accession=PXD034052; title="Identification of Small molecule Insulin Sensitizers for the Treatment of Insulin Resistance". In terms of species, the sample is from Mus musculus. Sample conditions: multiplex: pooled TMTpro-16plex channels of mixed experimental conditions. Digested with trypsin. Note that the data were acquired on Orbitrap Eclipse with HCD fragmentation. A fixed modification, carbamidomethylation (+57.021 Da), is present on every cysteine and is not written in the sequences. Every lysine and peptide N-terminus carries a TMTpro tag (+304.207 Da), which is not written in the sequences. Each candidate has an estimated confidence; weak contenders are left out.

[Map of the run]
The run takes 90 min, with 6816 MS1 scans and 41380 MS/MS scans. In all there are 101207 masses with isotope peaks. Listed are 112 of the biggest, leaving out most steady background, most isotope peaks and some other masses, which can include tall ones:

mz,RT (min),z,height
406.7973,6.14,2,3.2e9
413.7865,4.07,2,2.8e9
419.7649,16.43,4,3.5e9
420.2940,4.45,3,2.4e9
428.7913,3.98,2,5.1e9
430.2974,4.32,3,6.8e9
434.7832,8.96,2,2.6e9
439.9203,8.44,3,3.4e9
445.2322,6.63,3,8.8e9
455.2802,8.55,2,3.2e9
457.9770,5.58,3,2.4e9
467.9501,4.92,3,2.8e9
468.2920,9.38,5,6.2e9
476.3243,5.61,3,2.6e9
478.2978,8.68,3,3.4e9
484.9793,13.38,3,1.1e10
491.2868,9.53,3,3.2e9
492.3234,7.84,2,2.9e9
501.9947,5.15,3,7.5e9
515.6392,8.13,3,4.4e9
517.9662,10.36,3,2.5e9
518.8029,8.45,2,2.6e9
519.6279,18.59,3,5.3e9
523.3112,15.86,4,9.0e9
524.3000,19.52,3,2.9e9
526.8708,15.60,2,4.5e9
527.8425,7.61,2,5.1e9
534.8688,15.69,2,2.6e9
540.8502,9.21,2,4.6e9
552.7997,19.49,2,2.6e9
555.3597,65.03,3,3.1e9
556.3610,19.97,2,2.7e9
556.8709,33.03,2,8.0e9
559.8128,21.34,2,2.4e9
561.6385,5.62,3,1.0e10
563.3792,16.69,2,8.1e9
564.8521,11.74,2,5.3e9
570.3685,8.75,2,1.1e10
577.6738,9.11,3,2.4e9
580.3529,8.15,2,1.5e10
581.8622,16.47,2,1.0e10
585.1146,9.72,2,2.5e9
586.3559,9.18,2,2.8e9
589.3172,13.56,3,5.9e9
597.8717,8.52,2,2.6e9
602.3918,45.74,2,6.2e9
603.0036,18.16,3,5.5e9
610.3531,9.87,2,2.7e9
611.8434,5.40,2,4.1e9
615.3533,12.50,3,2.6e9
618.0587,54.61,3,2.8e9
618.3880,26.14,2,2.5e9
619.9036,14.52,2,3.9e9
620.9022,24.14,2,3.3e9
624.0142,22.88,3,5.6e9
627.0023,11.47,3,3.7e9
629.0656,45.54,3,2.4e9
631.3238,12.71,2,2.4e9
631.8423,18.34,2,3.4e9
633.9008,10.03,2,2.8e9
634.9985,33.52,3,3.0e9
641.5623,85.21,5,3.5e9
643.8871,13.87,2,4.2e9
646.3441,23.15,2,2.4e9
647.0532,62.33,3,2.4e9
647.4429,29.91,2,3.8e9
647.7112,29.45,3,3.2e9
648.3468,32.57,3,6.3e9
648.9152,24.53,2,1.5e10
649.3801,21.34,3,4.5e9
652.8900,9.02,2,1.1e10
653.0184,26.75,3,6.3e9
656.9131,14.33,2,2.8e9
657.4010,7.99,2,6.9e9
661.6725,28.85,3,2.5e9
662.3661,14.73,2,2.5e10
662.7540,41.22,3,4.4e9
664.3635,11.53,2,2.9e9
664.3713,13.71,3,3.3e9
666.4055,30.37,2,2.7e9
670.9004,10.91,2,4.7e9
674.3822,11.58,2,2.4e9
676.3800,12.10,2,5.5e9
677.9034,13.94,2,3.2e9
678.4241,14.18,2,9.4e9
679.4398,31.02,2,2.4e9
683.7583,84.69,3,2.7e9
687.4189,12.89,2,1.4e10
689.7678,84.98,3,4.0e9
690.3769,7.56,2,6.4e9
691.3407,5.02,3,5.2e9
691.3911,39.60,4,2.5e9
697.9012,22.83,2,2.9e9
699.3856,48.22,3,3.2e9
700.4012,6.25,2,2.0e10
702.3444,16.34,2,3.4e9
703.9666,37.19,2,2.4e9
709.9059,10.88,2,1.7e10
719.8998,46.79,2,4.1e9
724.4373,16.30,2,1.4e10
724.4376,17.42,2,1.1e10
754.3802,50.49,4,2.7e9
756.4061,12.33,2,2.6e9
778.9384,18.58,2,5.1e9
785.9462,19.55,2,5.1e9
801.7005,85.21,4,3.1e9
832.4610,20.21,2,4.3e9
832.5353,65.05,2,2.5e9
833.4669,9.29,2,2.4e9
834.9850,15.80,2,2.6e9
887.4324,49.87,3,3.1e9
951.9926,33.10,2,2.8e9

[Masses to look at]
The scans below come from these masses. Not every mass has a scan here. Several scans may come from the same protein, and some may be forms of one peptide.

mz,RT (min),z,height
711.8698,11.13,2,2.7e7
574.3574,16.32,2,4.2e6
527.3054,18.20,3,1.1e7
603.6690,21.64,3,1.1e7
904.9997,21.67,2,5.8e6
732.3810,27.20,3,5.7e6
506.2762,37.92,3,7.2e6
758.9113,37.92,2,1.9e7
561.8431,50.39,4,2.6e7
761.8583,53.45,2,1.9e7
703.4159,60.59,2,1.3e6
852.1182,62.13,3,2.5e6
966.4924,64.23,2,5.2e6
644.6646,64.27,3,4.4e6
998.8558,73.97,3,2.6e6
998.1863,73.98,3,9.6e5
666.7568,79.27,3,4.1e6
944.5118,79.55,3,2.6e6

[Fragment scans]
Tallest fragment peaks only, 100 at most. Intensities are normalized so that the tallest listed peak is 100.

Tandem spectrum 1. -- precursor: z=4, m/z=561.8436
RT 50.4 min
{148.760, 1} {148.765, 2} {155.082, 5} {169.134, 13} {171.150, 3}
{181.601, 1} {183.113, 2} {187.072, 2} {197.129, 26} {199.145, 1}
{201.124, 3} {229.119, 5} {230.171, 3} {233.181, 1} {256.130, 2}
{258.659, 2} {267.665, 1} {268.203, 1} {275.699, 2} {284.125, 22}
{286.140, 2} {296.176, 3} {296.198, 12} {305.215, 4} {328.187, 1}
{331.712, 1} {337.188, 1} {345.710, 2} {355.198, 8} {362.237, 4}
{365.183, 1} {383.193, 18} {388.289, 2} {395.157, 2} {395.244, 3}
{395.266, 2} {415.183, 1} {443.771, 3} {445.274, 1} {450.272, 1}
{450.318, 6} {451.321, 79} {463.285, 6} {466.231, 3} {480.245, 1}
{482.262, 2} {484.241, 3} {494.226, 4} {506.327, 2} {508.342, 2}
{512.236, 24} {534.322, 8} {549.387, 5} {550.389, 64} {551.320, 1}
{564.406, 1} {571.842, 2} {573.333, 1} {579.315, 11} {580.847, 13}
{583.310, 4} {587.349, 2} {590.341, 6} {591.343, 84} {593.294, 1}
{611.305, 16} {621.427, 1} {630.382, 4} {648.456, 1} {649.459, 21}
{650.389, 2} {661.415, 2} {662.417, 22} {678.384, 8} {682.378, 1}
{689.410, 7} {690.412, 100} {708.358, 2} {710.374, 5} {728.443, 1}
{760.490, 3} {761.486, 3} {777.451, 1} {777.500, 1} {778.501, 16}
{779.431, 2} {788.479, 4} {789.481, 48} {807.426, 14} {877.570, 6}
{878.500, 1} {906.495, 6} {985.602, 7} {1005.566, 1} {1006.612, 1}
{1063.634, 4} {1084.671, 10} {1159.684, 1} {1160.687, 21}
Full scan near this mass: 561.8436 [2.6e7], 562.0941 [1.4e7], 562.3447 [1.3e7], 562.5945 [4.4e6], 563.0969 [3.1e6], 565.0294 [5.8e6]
Explained peaks: 690.412 (b5); 591.343 (b4); 451.321 (y1); 550.389 (y2); 789.481 (b6); 197.129 (int VP); 512.236 (int PGEVE); 284.125 (int PGE); 662.417 (a5); 649.459 (y3); 1160.687 (y8); 383.193 (int VPGE); 778.501 (y4); 611.305 (int PGEVEV); 580.847 (y8²⁺); 169.134 (int VP-CO); 296.198 (int VVP); 579.315 (int PVVPGE); 1084.671 (b9); 534.322 (b3); 985.602 (b8); 877.570 (y5); 463.285 (b2); 155.082 (int PG); 229.119 (int EV); 630.382 (y9²⁺); 305.215 (tag ion); 362.237 (b1); 1063.634 (y7); 201.124 (int EV-CO); 761.486 (a6); 760.490 (y4-H2O); 171.150 (int VV-CO); 275.699 (y2²⁺); 286.140 (int GEV); 571.842 (y8-H2O²⁺); 395.266 (int VVPV); 187.072 (int GE); 506.327 (a3); 450.272 (int PVVPG); 445.274 (b2-H2O); 573.333 (b4-H2O); 328.187 (int VEV); 728.443 (y11²⁺); 1006.612 (y6); 199.145 (int VV); 415.183 (int GEVE)
Ranked matches:
#1 GTAGVVPVVPGEVEVVK [99%]

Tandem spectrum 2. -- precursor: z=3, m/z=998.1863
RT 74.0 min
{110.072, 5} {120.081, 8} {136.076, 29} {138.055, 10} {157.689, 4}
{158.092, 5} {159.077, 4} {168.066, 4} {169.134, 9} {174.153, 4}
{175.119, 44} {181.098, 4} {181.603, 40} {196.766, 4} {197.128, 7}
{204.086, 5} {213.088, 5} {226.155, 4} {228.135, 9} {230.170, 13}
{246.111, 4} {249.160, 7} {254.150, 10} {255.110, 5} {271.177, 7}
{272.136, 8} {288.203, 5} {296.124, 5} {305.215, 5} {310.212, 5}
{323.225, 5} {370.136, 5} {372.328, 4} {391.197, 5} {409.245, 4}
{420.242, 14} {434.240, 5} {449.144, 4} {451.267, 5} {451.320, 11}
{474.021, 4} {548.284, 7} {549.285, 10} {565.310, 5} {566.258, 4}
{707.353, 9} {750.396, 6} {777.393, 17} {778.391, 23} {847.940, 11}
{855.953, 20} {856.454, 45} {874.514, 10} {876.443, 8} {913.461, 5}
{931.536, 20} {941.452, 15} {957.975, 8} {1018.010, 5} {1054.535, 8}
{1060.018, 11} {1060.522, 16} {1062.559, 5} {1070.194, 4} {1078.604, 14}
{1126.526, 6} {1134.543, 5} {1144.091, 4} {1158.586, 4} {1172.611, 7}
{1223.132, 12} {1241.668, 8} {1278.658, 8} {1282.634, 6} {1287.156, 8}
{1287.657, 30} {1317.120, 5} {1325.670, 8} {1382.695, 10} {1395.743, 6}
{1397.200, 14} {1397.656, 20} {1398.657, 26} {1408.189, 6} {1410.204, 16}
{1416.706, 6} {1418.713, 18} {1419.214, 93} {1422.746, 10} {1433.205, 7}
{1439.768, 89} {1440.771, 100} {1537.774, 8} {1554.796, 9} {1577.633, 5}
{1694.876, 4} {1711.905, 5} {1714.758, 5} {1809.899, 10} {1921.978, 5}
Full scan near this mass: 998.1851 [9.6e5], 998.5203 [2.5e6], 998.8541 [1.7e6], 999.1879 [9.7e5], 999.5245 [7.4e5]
Explained peaks: 1440.771 (y12 isotope); 1439.768 (y12); 175.119 (y1); 136.076 (imm Y); 778.391 (b5); 855.953 (y14²⁺); 931.536 (y8); 777.393 (b11²⁺); 1060.522 (b16²⁺ isotope); 941.452 (b6); 1078.604 (y9); 420.242 (b1); 1060.018 (b16²⁺); 254.150 (int GPV); 549.285 (b2); 874.514 (y7); 1422.746 (y12-NH3); 1554.796 (y13); 707.353 (b4); 957.975 (b14²⁺); 1241.668 (y10); 876.443 (b13²⁺); 120.081 (imm F); 1537.774 (y13-NH3); 1287.156 (y22²⁺); 1054.535 (b7); 271.177 (y2-NH3); 548.284 (y4-NH3); 750.396 (a5); 391.197 (int LNY); 913.461 (y15²⁺); 1921.978 (y16-NH3); 565.310 (y4); 434.240 (y3-NH3); 305.215 (tag ion); 310.212 (int PVL); 451.267 (y3); 288.203 (y2); 158.092 (y1-NH3); 566.258 (int PTYFG)
Ranked matches:
#1 DETGAYLIDRDPTYFGPVLNYLR [99%]

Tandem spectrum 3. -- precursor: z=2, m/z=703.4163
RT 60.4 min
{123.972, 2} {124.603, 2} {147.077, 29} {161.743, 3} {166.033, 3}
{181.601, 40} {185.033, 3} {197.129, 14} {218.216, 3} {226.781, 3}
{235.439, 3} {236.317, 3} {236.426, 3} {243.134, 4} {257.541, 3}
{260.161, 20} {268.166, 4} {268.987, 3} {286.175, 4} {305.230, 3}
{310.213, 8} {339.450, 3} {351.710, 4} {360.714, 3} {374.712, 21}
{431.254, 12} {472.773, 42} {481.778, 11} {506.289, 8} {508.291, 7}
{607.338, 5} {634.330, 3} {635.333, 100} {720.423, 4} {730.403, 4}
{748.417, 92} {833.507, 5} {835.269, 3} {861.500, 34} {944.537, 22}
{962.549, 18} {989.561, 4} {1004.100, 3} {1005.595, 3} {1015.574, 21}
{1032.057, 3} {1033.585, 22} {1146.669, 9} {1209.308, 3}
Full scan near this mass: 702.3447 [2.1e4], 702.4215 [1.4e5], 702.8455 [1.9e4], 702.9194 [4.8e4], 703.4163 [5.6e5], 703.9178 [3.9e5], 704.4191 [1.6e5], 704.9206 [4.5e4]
Explained peaks: 635.333 (b3); 748.417 (b4); 861.500 (b5); 147.077 (y1); 1033.585 (b7); 944.537 (b6-H2O); 1015.574 (b7-H2O); 260.161 (y2); 962.549 (b6); 1146.669 (b8); 506.289 (b2); 607.338 (a3); 833.507 (a5); 720.423 (a4); 243.134 (y2-NH3); 268.166 (int LTA-H2O); 730.403 (b4-H2O); 286.175 (int LTA); 1005.595 (a7)
Ranked matches:
#1 SNEILTAIIQ [99%]

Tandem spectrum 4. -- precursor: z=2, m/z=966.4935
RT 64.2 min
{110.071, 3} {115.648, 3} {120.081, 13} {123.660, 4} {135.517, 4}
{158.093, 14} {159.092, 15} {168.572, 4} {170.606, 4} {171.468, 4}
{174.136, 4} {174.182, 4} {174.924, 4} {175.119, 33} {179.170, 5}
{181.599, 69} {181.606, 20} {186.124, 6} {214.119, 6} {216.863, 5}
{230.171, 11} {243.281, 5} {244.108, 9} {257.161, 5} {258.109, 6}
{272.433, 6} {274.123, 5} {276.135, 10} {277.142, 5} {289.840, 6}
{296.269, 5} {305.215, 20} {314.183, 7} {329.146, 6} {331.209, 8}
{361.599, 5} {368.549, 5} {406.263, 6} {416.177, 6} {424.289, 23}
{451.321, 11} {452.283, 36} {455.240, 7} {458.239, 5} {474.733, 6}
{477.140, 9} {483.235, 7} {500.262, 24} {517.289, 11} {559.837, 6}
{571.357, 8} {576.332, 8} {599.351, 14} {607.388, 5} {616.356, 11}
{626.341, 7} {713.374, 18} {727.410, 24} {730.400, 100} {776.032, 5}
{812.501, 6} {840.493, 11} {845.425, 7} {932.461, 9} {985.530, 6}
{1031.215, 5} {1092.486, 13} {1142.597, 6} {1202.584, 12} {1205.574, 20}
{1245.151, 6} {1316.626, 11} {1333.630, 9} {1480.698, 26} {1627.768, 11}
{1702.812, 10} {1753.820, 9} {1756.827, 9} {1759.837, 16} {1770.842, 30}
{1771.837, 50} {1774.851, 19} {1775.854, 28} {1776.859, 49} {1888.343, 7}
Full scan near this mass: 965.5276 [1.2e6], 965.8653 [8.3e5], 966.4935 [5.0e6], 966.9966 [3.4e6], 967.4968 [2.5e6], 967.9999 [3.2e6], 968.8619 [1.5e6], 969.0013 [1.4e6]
Explained peaks: 730.400 (y6); 452.283 (b1); 175.119 (y1); 1480.698 (y12); 727.410 (b3); 500.262 (y4-NH3); 424.289 (a1); 1205.574 (y10); 305.215 (tag ion); 713.374 (y6-NH3); 159.092 (imm W); 599.351 (b2); 158.093 (y1-NH3); 1092.486 (y9); 120.081 (imm F); 1202.584 (b7); 840.493 (b4); 616.356 (y5); 517.289 (y4); 1316.626 (b8); 276.135 (int FQ); 244.108 (int WG); 1333.630 (y11); 932.461 (y8); 477.140 (int CSDN); 331.209 (y3); 571.357 (a2); 314.183 (y3-NH3); 845.425 (y7); 186.124 (int NV-CO); 812.501 (a4); 416.177 (int SDNV); 214.119 (int NV); 329.146 (int DNV); 274.123 (int LC); 257.161 (y2-NH3)
Ranked matches:
#1 FFQLCSDNVWGVR [99%]

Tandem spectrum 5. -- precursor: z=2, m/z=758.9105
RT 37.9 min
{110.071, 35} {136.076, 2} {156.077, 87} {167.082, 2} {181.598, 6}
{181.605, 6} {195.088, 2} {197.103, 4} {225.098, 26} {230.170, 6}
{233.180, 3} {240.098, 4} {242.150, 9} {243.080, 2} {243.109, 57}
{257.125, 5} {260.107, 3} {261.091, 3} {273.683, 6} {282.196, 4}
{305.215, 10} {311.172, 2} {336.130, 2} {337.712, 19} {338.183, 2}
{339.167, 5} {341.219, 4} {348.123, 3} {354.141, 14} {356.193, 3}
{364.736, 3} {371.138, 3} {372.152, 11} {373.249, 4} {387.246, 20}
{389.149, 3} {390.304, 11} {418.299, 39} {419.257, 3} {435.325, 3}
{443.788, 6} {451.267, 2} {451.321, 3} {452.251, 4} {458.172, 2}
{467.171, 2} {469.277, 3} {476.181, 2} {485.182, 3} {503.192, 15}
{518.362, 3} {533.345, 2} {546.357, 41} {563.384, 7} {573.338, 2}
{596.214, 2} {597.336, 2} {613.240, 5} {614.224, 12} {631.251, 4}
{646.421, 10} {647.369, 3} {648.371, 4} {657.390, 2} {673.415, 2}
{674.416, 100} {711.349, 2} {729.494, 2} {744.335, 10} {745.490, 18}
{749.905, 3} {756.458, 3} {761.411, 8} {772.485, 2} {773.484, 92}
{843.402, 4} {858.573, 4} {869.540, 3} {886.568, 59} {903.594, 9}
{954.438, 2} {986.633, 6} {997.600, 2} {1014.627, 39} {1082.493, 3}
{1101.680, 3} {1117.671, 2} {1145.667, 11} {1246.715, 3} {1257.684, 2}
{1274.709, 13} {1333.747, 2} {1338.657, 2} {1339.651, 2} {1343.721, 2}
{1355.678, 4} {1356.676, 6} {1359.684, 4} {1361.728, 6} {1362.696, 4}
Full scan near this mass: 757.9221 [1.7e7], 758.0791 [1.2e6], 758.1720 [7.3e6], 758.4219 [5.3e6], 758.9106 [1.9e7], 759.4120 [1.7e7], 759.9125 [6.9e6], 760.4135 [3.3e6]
Explained peaks: 674.416 (b3); 773.484 (b4); 156.077 (y1); 886.568 (b5); 243.109 (y2); 546.357 (b2); 418.299 (b1); 1014.627 (b6); 110.071 (imm H); 225.098 (y2-H2O); 745.490 (a4); 503.192 (y4); 354.141 (y3-H2O); 1274.709 (b8); 614.224 (y5-NH3); 390.304 (a1); 1145.667 (b7); 372.152 (y3); 744.335 (y6); 646.421 (a3); 305.215 (tag ion); 242.150 (int LQ); 986.633 (a6); 613.240 (y5-H2O); 257.125 (int QQ); 858.573 (a5); 843.402 (y7); 631.251 (y5); 341.219 (int QVL); 261.091 (int ME); 356.193 (int QQV); 756.458 (b4-NH3); 869.540 (b5-NH3); 1082.493 (y9-NH3); 469.277 (int QQVL); 749.905 (precursor-H2O²⁺); 371.138 (int QME-H2O); 1246.715 (a8); 518.362 (a2); 389.149 (int QME); 485.182 (y4-H2O); 260.107 (int QM); 348.123 (int MES); 997.600 (b6-NH3); 1117.671 (a7); 1343.721 (b9-H2O); 243.080 (int ME-H2O); 657.390 (b3-NH3); 1257.684 (b8-NH3); 476.181 (int QMES); 954.438 (y8-NH3)
Ranked matches:
#1 LQQVLQMESH [99%]

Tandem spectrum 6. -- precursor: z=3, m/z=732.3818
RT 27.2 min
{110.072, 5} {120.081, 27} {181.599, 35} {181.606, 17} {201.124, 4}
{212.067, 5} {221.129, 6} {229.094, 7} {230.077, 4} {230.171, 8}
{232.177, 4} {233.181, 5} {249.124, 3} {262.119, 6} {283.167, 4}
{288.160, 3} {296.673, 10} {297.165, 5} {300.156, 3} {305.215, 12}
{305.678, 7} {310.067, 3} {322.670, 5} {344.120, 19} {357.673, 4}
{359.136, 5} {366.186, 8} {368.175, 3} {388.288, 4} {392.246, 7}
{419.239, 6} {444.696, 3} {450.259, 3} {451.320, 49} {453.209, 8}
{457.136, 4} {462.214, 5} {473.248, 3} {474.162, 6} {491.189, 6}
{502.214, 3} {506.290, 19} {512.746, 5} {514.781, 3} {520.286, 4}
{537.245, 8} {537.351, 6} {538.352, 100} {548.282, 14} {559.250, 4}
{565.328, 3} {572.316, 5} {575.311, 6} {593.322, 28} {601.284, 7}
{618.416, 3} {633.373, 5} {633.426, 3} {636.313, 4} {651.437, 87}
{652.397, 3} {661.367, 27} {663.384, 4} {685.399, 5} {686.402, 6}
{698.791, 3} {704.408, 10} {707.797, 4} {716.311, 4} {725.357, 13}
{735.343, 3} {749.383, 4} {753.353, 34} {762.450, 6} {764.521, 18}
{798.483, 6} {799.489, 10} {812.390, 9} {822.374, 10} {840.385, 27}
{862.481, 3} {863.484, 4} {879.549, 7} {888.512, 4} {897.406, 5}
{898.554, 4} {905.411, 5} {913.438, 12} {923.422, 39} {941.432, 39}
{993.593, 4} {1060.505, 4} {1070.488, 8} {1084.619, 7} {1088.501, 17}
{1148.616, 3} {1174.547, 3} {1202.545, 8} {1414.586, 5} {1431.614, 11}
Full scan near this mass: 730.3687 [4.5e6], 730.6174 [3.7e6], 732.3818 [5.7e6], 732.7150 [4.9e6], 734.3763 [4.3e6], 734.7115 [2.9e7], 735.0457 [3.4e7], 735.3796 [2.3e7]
Explained peaks: 538.352 (y2); 651.437 (y3); 451.320 (y1); 923.422 (b6-H2O); 941.432 (b6); 753.353 (b4); 593.322 (b3); 120.081 (imm F); 840.385 (b5); 344.120 (int NND); 506.290 (b2); 764.521 (y4); 1088.501 (b7); 725.357 (a4); 305.215 (tag ion); 913.438 (a6); 1431.614 (b10); 822.374 (b5-H2O); 812.390 (a5); 1202.545 (b8); 1070.488 (b7-H2O); 229.094 (int NN); 392.246 (b1); 879.549 (y5); 262.119 (int FN); 575.311 (b3-H2O); 491.189 (int FNND); 221.129 (int TF-CO); 1414.586 (b10-NH3); 230.077 (int ND); 993.593 (y6); 1060.505 (a7); 201.124 (int LS); 565.328 (a3); 735.343 (b4-H2O); 633.426 (y3-H2O); 249.124 (int TF); 1174.547 (a8)
Ranked matches:
#1 SNSCSTFNNDILSK [99%]

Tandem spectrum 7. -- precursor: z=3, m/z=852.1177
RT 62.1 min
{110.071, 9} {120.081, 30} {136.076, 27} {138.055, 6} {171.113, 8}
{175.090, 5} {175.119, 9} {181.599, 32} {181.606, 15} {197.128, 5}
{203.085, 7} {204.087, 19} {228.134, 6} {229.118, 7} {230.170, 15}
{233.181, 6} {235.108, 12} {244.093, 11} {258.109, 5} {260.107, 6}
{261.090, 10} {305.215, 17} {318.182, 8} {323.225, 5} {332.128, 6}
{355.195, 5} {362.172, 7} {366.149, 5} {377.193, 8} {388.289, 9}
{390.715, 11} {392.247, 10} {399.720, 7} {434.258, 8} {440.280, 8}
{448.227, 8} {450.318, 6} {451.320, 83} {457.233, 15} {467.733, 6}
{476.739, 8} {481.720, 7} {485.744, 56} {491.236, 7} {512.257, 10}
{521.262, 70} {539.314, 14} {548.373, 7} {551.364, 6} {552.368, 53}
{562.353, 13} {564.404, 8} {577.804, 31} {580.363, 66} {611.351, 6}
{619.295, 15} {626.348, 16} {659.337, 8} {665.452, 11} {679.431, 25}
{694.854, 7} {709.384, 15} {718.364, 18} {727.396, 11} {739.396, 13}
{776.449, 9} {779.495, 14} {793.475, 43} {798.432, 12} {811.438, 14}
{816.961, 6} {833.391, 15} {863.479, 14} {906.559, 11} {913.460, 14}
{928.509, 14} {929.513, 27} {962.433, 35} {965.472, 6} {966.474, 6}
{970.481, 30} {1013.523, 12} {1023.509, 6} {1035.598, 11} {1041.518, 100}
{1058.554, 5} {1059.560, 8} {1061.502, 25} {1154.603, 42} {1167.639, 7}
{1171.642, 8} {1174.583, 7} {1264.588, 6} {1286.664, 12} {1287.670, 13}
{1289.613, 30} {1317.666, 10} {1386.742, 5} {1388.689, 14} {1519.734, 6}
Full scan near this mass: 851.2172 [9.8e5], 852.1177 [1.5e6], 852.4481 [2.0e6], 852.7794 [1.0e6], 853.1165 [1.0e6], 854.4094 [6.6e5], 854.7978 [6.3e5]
Explained peaks: 1041.518 (b8); 451.320 (y1); 580.363 (y2); 793.475 (y4); 1154.603 (b9); 970.481 (b7); 120.081 (imm F); 136.076 (imm Y); 679.431 (y3); 305.215 (tag ion); 626.348 (b3); 709.384 (b4-H2O); 913.460 (b6); 539.314 (b2); 562.353 (y2-H2O); 1013.523 (a8); 798.432 (b5); 906.559 (y5); 244.093 (int ADG); 727.396 (b4); 1035.598 (y6); 392.247 (b1); 1317.666 (b10); 776.449 (y4-NH3); 1023.509 (b8-H2O); 332.128 (int AME); 1519.734 (b12); 366.149 (int YAM)
Ranked matches:
#1 SFSTADGAIYAMEINVEK [99%]

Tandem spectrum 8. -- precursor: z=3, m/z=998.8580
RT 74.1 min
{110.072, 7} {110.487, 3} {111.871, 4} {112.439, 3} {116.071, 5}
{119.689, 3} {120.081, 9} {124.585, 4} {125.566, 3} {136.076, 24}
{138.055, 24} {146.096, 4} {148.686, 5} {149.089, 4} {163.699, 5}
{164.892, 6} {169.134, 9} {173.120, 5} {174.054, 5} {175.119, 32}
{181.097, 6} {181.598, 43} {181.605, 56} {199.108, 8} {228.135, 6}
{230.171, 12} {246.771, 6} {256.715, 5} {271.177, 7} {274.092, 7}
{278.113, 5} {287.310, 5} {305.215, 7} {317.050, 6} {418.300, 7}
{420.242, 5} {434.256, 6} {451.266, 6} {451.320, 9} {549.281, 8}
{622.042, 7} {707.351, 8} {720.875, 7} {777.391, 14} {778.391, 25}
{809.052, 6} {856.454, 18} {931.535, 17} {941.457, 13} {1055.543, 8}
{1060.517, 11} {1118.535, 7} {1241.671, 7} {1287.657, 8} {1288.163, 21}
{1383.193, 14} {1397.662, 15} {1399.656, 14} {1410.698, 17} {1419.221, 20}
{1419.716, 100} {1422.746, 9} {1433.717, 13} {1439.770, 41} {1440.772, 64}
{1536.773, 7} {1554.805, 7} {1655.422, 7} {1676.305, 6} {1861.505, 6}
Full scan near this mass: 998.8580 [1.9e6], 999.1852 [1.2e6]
Explained peaks: 1440.772 (y12 isotope); 1439.770 (y12); 175.119 (y1); 778.391 (b5); 136.076 (imm Y); 931.535 (y8); 777.391 (b11²⁺); 941.457 (b6); 120.081 (imm F); 1422.746 (y12-NH3); 549.281 (b2); 707.351 (b4); 1554.805 (y13); 271.177 (y2-NH3); 305.215 (tag ion); 1241.671 (y10); 451.266 (y3); 420.242 (b1)
Ranked matches:
#1 DETGAYLIDRDPTYFGPVLNYLR picked at isotope +2 [99%]

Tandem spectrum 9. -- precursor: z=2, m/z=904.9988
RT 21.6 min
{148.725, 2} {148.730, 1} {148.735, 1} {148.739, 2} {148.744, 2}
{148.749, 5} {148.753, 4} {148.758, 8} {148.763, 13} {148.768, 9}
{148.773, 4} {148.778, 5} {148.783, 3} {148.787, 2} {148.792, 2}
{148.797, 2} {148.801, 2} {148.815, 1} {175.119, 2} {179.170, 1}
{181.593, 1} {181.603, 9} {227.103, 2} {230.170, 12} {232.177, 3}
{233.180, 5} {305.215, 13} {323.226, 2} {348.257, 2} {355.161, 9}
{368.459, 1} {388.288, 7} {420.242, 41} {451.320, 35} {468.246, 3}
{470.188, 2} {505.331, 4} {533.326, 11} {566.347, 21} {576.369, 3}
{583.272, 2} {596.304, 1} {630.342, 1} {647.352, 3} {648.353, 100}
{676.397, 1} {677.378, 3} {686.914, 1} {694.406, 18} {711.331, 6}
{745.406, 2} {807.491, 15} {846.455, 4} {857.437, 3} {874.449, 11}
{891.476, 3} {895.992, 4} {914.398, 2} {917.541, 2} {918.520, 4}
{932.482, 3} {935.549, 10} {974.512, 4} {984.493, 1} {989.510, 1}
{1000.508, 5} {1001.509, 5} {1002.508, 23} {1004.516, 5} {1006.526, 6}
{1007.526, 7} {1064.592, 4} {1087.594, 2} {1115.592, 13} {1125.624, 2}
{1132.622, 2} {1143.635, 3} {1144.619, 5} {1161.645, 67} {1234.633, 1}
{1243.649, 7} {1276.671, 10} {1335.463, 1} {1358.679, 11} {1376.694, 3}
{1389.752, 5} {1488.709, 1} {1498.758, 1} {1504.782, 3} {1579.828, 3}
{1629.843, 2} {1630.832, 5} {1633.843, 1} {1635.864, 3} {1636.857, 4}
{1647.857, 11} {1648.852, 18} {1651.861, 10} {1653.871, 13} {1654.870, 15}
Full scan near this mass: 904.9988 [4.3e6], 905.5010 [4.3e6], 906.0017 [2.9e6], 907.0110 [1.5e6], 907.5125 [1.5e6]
Explained peaks: 648.353 (b3); 1161.645 (y7); 420.242 (b1); 451.320 (y1); 1002.508 (b6); 566.347 (y2); 694.406 (y3); 807.491 (y4); 1115.592 (b7); 305.215 (tag ion); 1358.679 (b9); 874.449 (b5); 533.326 (b2); 935.549 (y5); 1276.671 (y8); 355.161 (int PEQ); 1243.649 (b8); 711.331 (int PEQLQD); 1389.752 (y9); 1144.619 (y7-NH3); 505.331 (a2); 974.512 (a6); 846.455 (a5); 918.520 (y5-NH3); 895.992 (precursor-H2O²⁺); 1064.592 (y6); 677.378 (y3-NH3); 1143.635 (y7-H2O); 468.246 (int PEQL); 745.406 (b4); 227.103 (int PE); 470.188 (int DPEQ); 1087.594 (a7); 917.541 (y5-H2O); 596.304 (int PEQLQ); 676.397 (y3-H2O); 630.342 (b3-H2O); 984.493 (b6-H2O)
Ranked matches:
#1 DIDPEQLQDK [99%]

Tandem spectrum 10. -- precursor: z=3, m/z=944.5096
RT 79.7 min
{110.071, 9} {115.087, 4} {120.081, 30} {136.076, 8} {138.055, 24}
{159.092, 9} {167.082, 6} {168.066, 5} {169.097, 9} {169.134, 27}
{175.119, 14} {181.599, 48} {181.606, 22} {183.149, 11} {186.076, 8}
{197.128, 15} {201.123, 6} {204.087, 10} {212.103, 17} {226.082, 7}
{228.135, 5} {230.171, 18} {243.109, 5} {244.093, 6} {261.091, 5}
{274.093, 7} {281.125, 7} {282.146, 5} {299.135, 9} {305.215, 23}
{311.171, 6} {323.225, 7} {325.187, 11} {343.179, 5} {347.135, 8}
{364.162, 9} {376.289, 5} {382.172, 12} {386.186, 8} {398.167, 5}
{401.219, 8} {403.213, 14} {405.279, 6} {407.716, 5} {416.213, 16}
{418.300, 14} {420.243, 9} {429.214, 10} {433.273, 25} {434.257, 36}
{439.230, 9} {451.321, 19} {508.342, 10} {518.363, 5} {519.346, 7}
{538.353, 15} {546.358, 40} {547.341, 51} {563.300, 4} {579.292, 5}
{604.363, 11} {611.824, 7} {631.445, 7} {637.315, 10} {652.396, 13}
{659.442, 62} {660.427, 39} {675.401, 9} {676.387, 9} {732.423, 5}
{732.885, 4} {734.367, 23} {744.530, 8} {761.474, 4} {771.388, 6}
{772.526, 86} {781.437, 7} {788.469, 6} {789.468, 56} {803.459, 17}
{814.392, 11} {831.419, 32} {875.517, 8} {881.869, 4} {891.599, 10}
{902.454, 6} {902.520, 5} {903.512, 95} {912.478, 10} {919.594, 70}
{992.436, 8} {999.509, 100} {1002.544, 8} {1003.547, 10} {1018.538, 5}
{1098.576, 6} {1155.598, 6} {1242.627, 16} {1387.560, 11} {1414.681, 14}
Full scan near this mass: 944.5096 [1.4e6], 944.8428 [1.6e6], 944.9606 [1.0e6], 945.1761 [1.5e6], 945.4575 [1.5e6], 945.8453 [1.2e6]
Explained peaks: 999.509 (y9); 772.526 (b4); 919.594 (b5); 659.442 (b3); 546.358 (b2); 831.419 (y7); 120.081 (imm F); 433.273 (b1); 734.367 (y6); 305.215 (tag ion); 416.213 (y7²⁺); 1242.627 (y12); 403.213 (y3); 1414.681 (y14); 175.119 (y1); 814.392 (y7-NH3); 325.187 (int GVPA); 429.214 (int PPSF); 891.599 (a5); 637.315 (y5); 299.135 (int PNS); 386.186 (y3-NH3); 744.530 (a4); 631.445 (a3); 281.125 (int PNS-H2O); 405.279 (a1); 1155.598 (y11); 1098.576 (y10); 902.454 (y8); 518.363 (a2); 282.146 (int PPS)
Ranked matches:
#1 QLLLFPNSTVGDSGVPAPPSFPMR [99%]

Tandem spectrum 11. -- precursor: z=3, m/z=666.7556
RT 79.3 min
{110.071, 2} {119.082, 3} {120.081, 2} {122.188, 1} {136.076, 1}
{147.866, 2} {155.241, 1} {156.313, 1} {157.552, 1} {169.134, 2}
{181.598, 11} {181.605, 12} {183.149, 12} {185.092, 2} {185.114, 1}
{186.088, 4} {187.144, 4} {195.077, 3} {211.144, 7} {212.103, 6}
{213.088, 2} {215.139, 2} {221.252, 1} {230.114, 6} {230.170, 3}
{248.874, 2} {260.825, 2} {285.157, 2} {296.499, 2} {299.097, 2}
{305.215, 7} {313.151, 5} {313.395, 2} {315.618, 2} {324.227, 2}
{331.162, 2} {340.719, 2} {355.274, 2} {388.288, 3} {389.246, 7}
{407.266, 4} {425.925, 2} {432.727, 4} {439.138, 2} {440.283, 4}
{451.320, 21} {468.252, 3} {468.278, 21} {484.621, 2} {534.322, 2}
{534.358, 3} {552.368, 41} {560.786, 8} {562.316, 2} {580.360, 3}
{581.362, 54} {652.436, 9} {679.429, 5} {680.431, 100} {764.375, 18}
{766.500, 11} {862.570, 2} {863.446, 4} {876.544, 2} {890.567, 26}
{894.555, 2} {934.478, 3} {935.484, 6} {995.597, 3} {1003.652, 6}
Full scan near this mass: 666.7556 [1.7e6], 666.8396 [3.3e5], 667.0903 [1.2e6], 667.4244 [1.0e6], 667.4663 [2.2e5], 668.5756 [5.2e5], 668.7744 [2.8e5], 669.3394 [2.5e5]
Explained peaks: 680.431 (b3); 581.362 (b2); 552.368 (y2); 890.567 (b5); 451.320 (y1); 468.278 (b1); 183.149 (int PI-CO); 766.500 (y4); 652.436 (a3); 211.144 (int PI); 305.215 (tag ion); 1003.652 (b6); 212.103 (int TQ-H2O); 230.114 (int TQ); 313.151 (int TQT-H2O); 440.283 (a1); 187.144 (int LT-CO); 995.597 (y6); 534.358 (y2-H2O); 331.162 (int TQT); 894.555 (y5); 862.570 (a5); 876.544 (y5-H2O); 324.227 (y3-H2O²⁺); 215.139 (int LT); 136.076 (imm Y)
Ranked matches:
#1 YLVPILTQTLTK [99%]

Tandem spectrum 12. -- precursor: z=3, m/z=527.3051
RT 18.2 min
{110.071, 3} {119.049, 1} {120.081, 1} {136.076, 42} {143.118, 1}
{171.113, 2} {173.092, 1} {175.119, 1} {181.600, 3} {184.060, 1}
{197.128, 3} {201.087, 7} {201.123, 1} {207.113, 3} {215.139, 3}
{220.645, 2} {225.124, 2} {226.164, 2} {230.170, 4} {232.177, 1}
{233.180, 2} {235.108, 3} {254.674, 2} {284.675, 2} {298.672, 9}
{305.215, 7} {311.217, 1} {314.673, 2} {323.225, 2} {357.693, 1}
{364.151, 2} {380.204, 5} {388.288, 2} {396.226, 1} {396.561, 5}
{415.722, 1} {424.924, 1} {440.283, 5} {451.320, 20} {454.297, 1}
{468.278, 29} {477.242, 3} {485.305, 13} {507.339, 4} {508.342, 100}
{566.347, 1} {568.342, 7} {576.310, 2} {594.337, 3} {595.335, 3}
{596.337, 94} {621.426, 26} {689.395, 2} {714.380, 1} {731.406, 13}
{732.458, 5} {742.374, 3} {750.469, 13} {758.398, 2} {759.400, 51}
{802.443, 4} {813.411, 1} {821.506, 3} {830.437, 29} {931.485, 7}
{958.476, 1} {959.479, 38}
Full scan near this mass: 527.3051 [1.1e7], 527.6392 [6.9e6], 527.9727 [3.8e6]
Explained peaks: 508.342 (y2); 596.337 (b2); 759.400 (b3); 136.076 (imm Y); 959.479 (b5); 468.278 (b1); 830.437 (b4); 621.426 (y3); 451.320 (y1); 731.406 (a3); 750.469 (y4); 568.342 (a2); 305.215 (tag ion); 201.087 (int AE); 931.485 (a5); 732.458 (y4-H2O); 440.283 (a1); 802.443 (a4); 821.506 (y5); 742.374 (b3-NH3); 235.108 (int YA); 207.113 (int YA-CO); 254.674 (y2²⁺); 364.151 (int YAE); 171.113 (int LG); 226.164 (y1²⁺); 173.092 (int AE-CO); 143.118 (int LG-CO); 813.411 (b4-NH3); 311.217 (y3²⁺)
Ranked matches:
#1 YQYAELGK [99%]

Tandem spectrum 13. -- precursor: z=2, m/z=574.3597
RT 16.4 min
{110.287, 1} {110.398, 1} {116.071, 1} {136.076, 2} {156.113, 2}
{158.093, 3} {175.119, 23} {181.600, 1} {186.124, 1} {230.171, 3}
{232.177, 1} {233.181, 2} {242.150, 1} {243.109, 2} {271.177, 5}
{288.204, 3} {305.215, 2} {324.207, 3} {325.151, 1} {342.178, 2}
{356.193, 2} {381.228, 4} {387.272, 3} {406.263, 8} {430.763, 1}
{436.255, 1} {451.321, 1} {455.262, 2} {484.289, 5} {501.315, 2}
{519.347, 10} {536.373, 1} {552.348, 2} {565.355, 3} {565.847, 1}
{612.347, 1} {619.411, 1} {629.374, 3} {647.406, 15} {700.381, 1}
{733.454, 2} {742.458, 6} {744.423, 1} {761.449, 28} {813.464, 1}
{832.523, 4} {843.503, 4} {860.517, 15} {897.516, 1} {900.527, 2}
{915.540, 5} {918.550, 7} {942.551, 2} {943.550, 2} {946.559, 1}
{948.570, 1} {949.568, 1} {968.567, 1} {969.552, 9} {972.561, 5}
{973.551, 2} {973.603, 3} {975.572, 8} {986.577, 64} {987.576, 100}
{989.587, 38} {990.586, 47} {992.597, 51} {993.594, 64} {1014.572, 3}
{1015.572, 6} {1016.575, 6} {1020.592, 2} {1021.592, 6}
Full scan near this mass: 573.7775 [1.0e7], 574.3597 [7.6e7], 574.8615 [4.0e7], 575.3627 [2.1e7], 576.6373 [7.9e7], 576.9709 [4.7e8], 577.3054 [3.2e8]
Explained peaks: 761.449 (b4); 175.119 (y1); 647.406 (b3); 860.517 (b5); 519.347 (b2); 406.263 (b1); 742.458 (y6); 271.177 (y2-NH3); 484.289 (y4-NH3); 832.523 (a5); 158.093 (y1-NH3); 973.603 (b6); 629.374 (y5); 565.355 (precursor-H2O²⁺); 288.204 (y2); 387.272 (y3); 501.315 (y4); 733.454 (a4); 342.178 (int QNV); 305.215 (tag ion); 356.193 (int LQN); 455.262 (int LQNV); 565.847 (precursor-NH3²⁺); 612.347 (y5-NH3); 744.423 (b4-NH3); 619.411 (a3)
Ranked matches:
#1 TLQNVLR [99%]

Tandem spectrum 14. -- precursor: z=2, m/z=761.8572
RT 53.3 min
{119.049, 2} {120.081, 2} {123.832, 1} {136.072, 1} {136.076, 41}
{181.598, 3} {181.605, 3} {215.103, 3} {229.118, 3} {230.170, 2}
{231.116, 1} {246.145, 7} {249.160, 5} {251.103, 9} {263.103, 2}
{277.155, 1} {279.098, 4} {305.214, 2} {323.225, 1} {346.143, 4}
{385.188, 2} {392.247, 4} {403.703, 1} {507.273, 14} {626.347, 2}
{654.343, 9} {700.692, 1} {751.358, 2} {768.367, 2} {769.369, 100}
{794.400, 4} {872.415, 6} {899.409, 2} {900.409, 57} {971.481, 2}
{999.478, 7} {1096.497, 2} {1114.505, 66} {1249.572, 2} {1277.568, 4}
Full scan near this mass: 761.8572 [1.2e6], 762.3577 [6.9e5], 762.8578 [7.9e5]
Explained peaks: 769.369 (b4); 1114.505 (b7); 900.409 (b5); 136.076 (imm Y); 507.273 (b2); 251.103 (int DY-CO); 654.343 (b3); 999.478 (b6); 246.145 (y2); 872.415 (a5); 249.160 (int YL-CO); 1277.568 (b8); 346.143 (int DMV); 279.098 (int DY); 392.247 (b1); 229.118 (y2-NH3); 215.103 (int VD); 120.081 (imm F); 263.103 (int DF); 626.347 (a3); 1096.497 (b7-H2O); 971.481 (a6); 751.358 (b4-H2O); 305.214 (tag ion); 1249.572 (a8); 277.155 (int YL); 231.116 (int MV)
Ranked matches:
#1 SDFDMVDYLN [99%]

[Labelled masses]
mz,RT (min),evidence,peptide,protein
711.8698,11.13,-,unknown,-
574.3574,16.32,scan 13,TLQNVLR,Kpnb1
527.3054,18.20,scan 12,YQYAELGK,Usp9x
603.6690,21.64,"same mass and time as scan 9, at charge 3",DIDPEQLQDK,Kpnb1
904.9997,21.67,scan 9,DIDPEQLQDK,Kpnb1
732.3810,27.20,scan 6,SNSCSTFNNDILSK,Ncoa7
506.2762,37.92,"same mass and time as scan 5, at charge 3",LQQVLQMESH,Kpnb1
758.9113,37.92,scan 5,LQQVLQMESH,Kpnb1
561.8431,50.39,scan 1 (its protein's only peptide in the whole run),GTAGVVPVVPGEVEVVK,Mapk3 (rests on one peptide)
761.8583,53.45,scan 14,SDFDMVDYLN,Kpnb1
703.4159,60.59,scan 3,SNEILTAIIQ,Kpnb1
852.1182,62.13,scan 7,SFSTADGAIYAMEINVEK,Pakap
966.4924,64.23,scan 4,FFQLCSDNVWGVR,Ppp4r1
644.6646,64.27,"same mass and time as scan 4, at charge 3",FFQLCSDNVWGVR,Ppp4r1
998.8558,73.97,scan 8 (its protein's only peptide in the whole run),DETGAYLIDRDPTYFGPVLNYLR picked at isotope +2,Kctd5 (rests on one peptide)
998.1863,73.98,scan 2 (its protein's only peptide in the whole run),DETGAYLIDRDPTYFGPVLNYLR,Kctd5 (rests on one peptide)
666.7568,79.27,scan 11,YLVPILTQTLTK,Kpnb1
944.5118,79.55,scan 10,QLLLFPNSTVGDSGVPAPPSFPMR,Raf1

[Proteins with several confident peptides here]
- Scans 3, 5, 9, 11, 13 and 14: 6 peptides of Importin subunit beta-1 (Kpnb1, P70168). These scans cover residues 160-179, 321-332, 558-567, 587-593 and 750-759 of its 876 residues.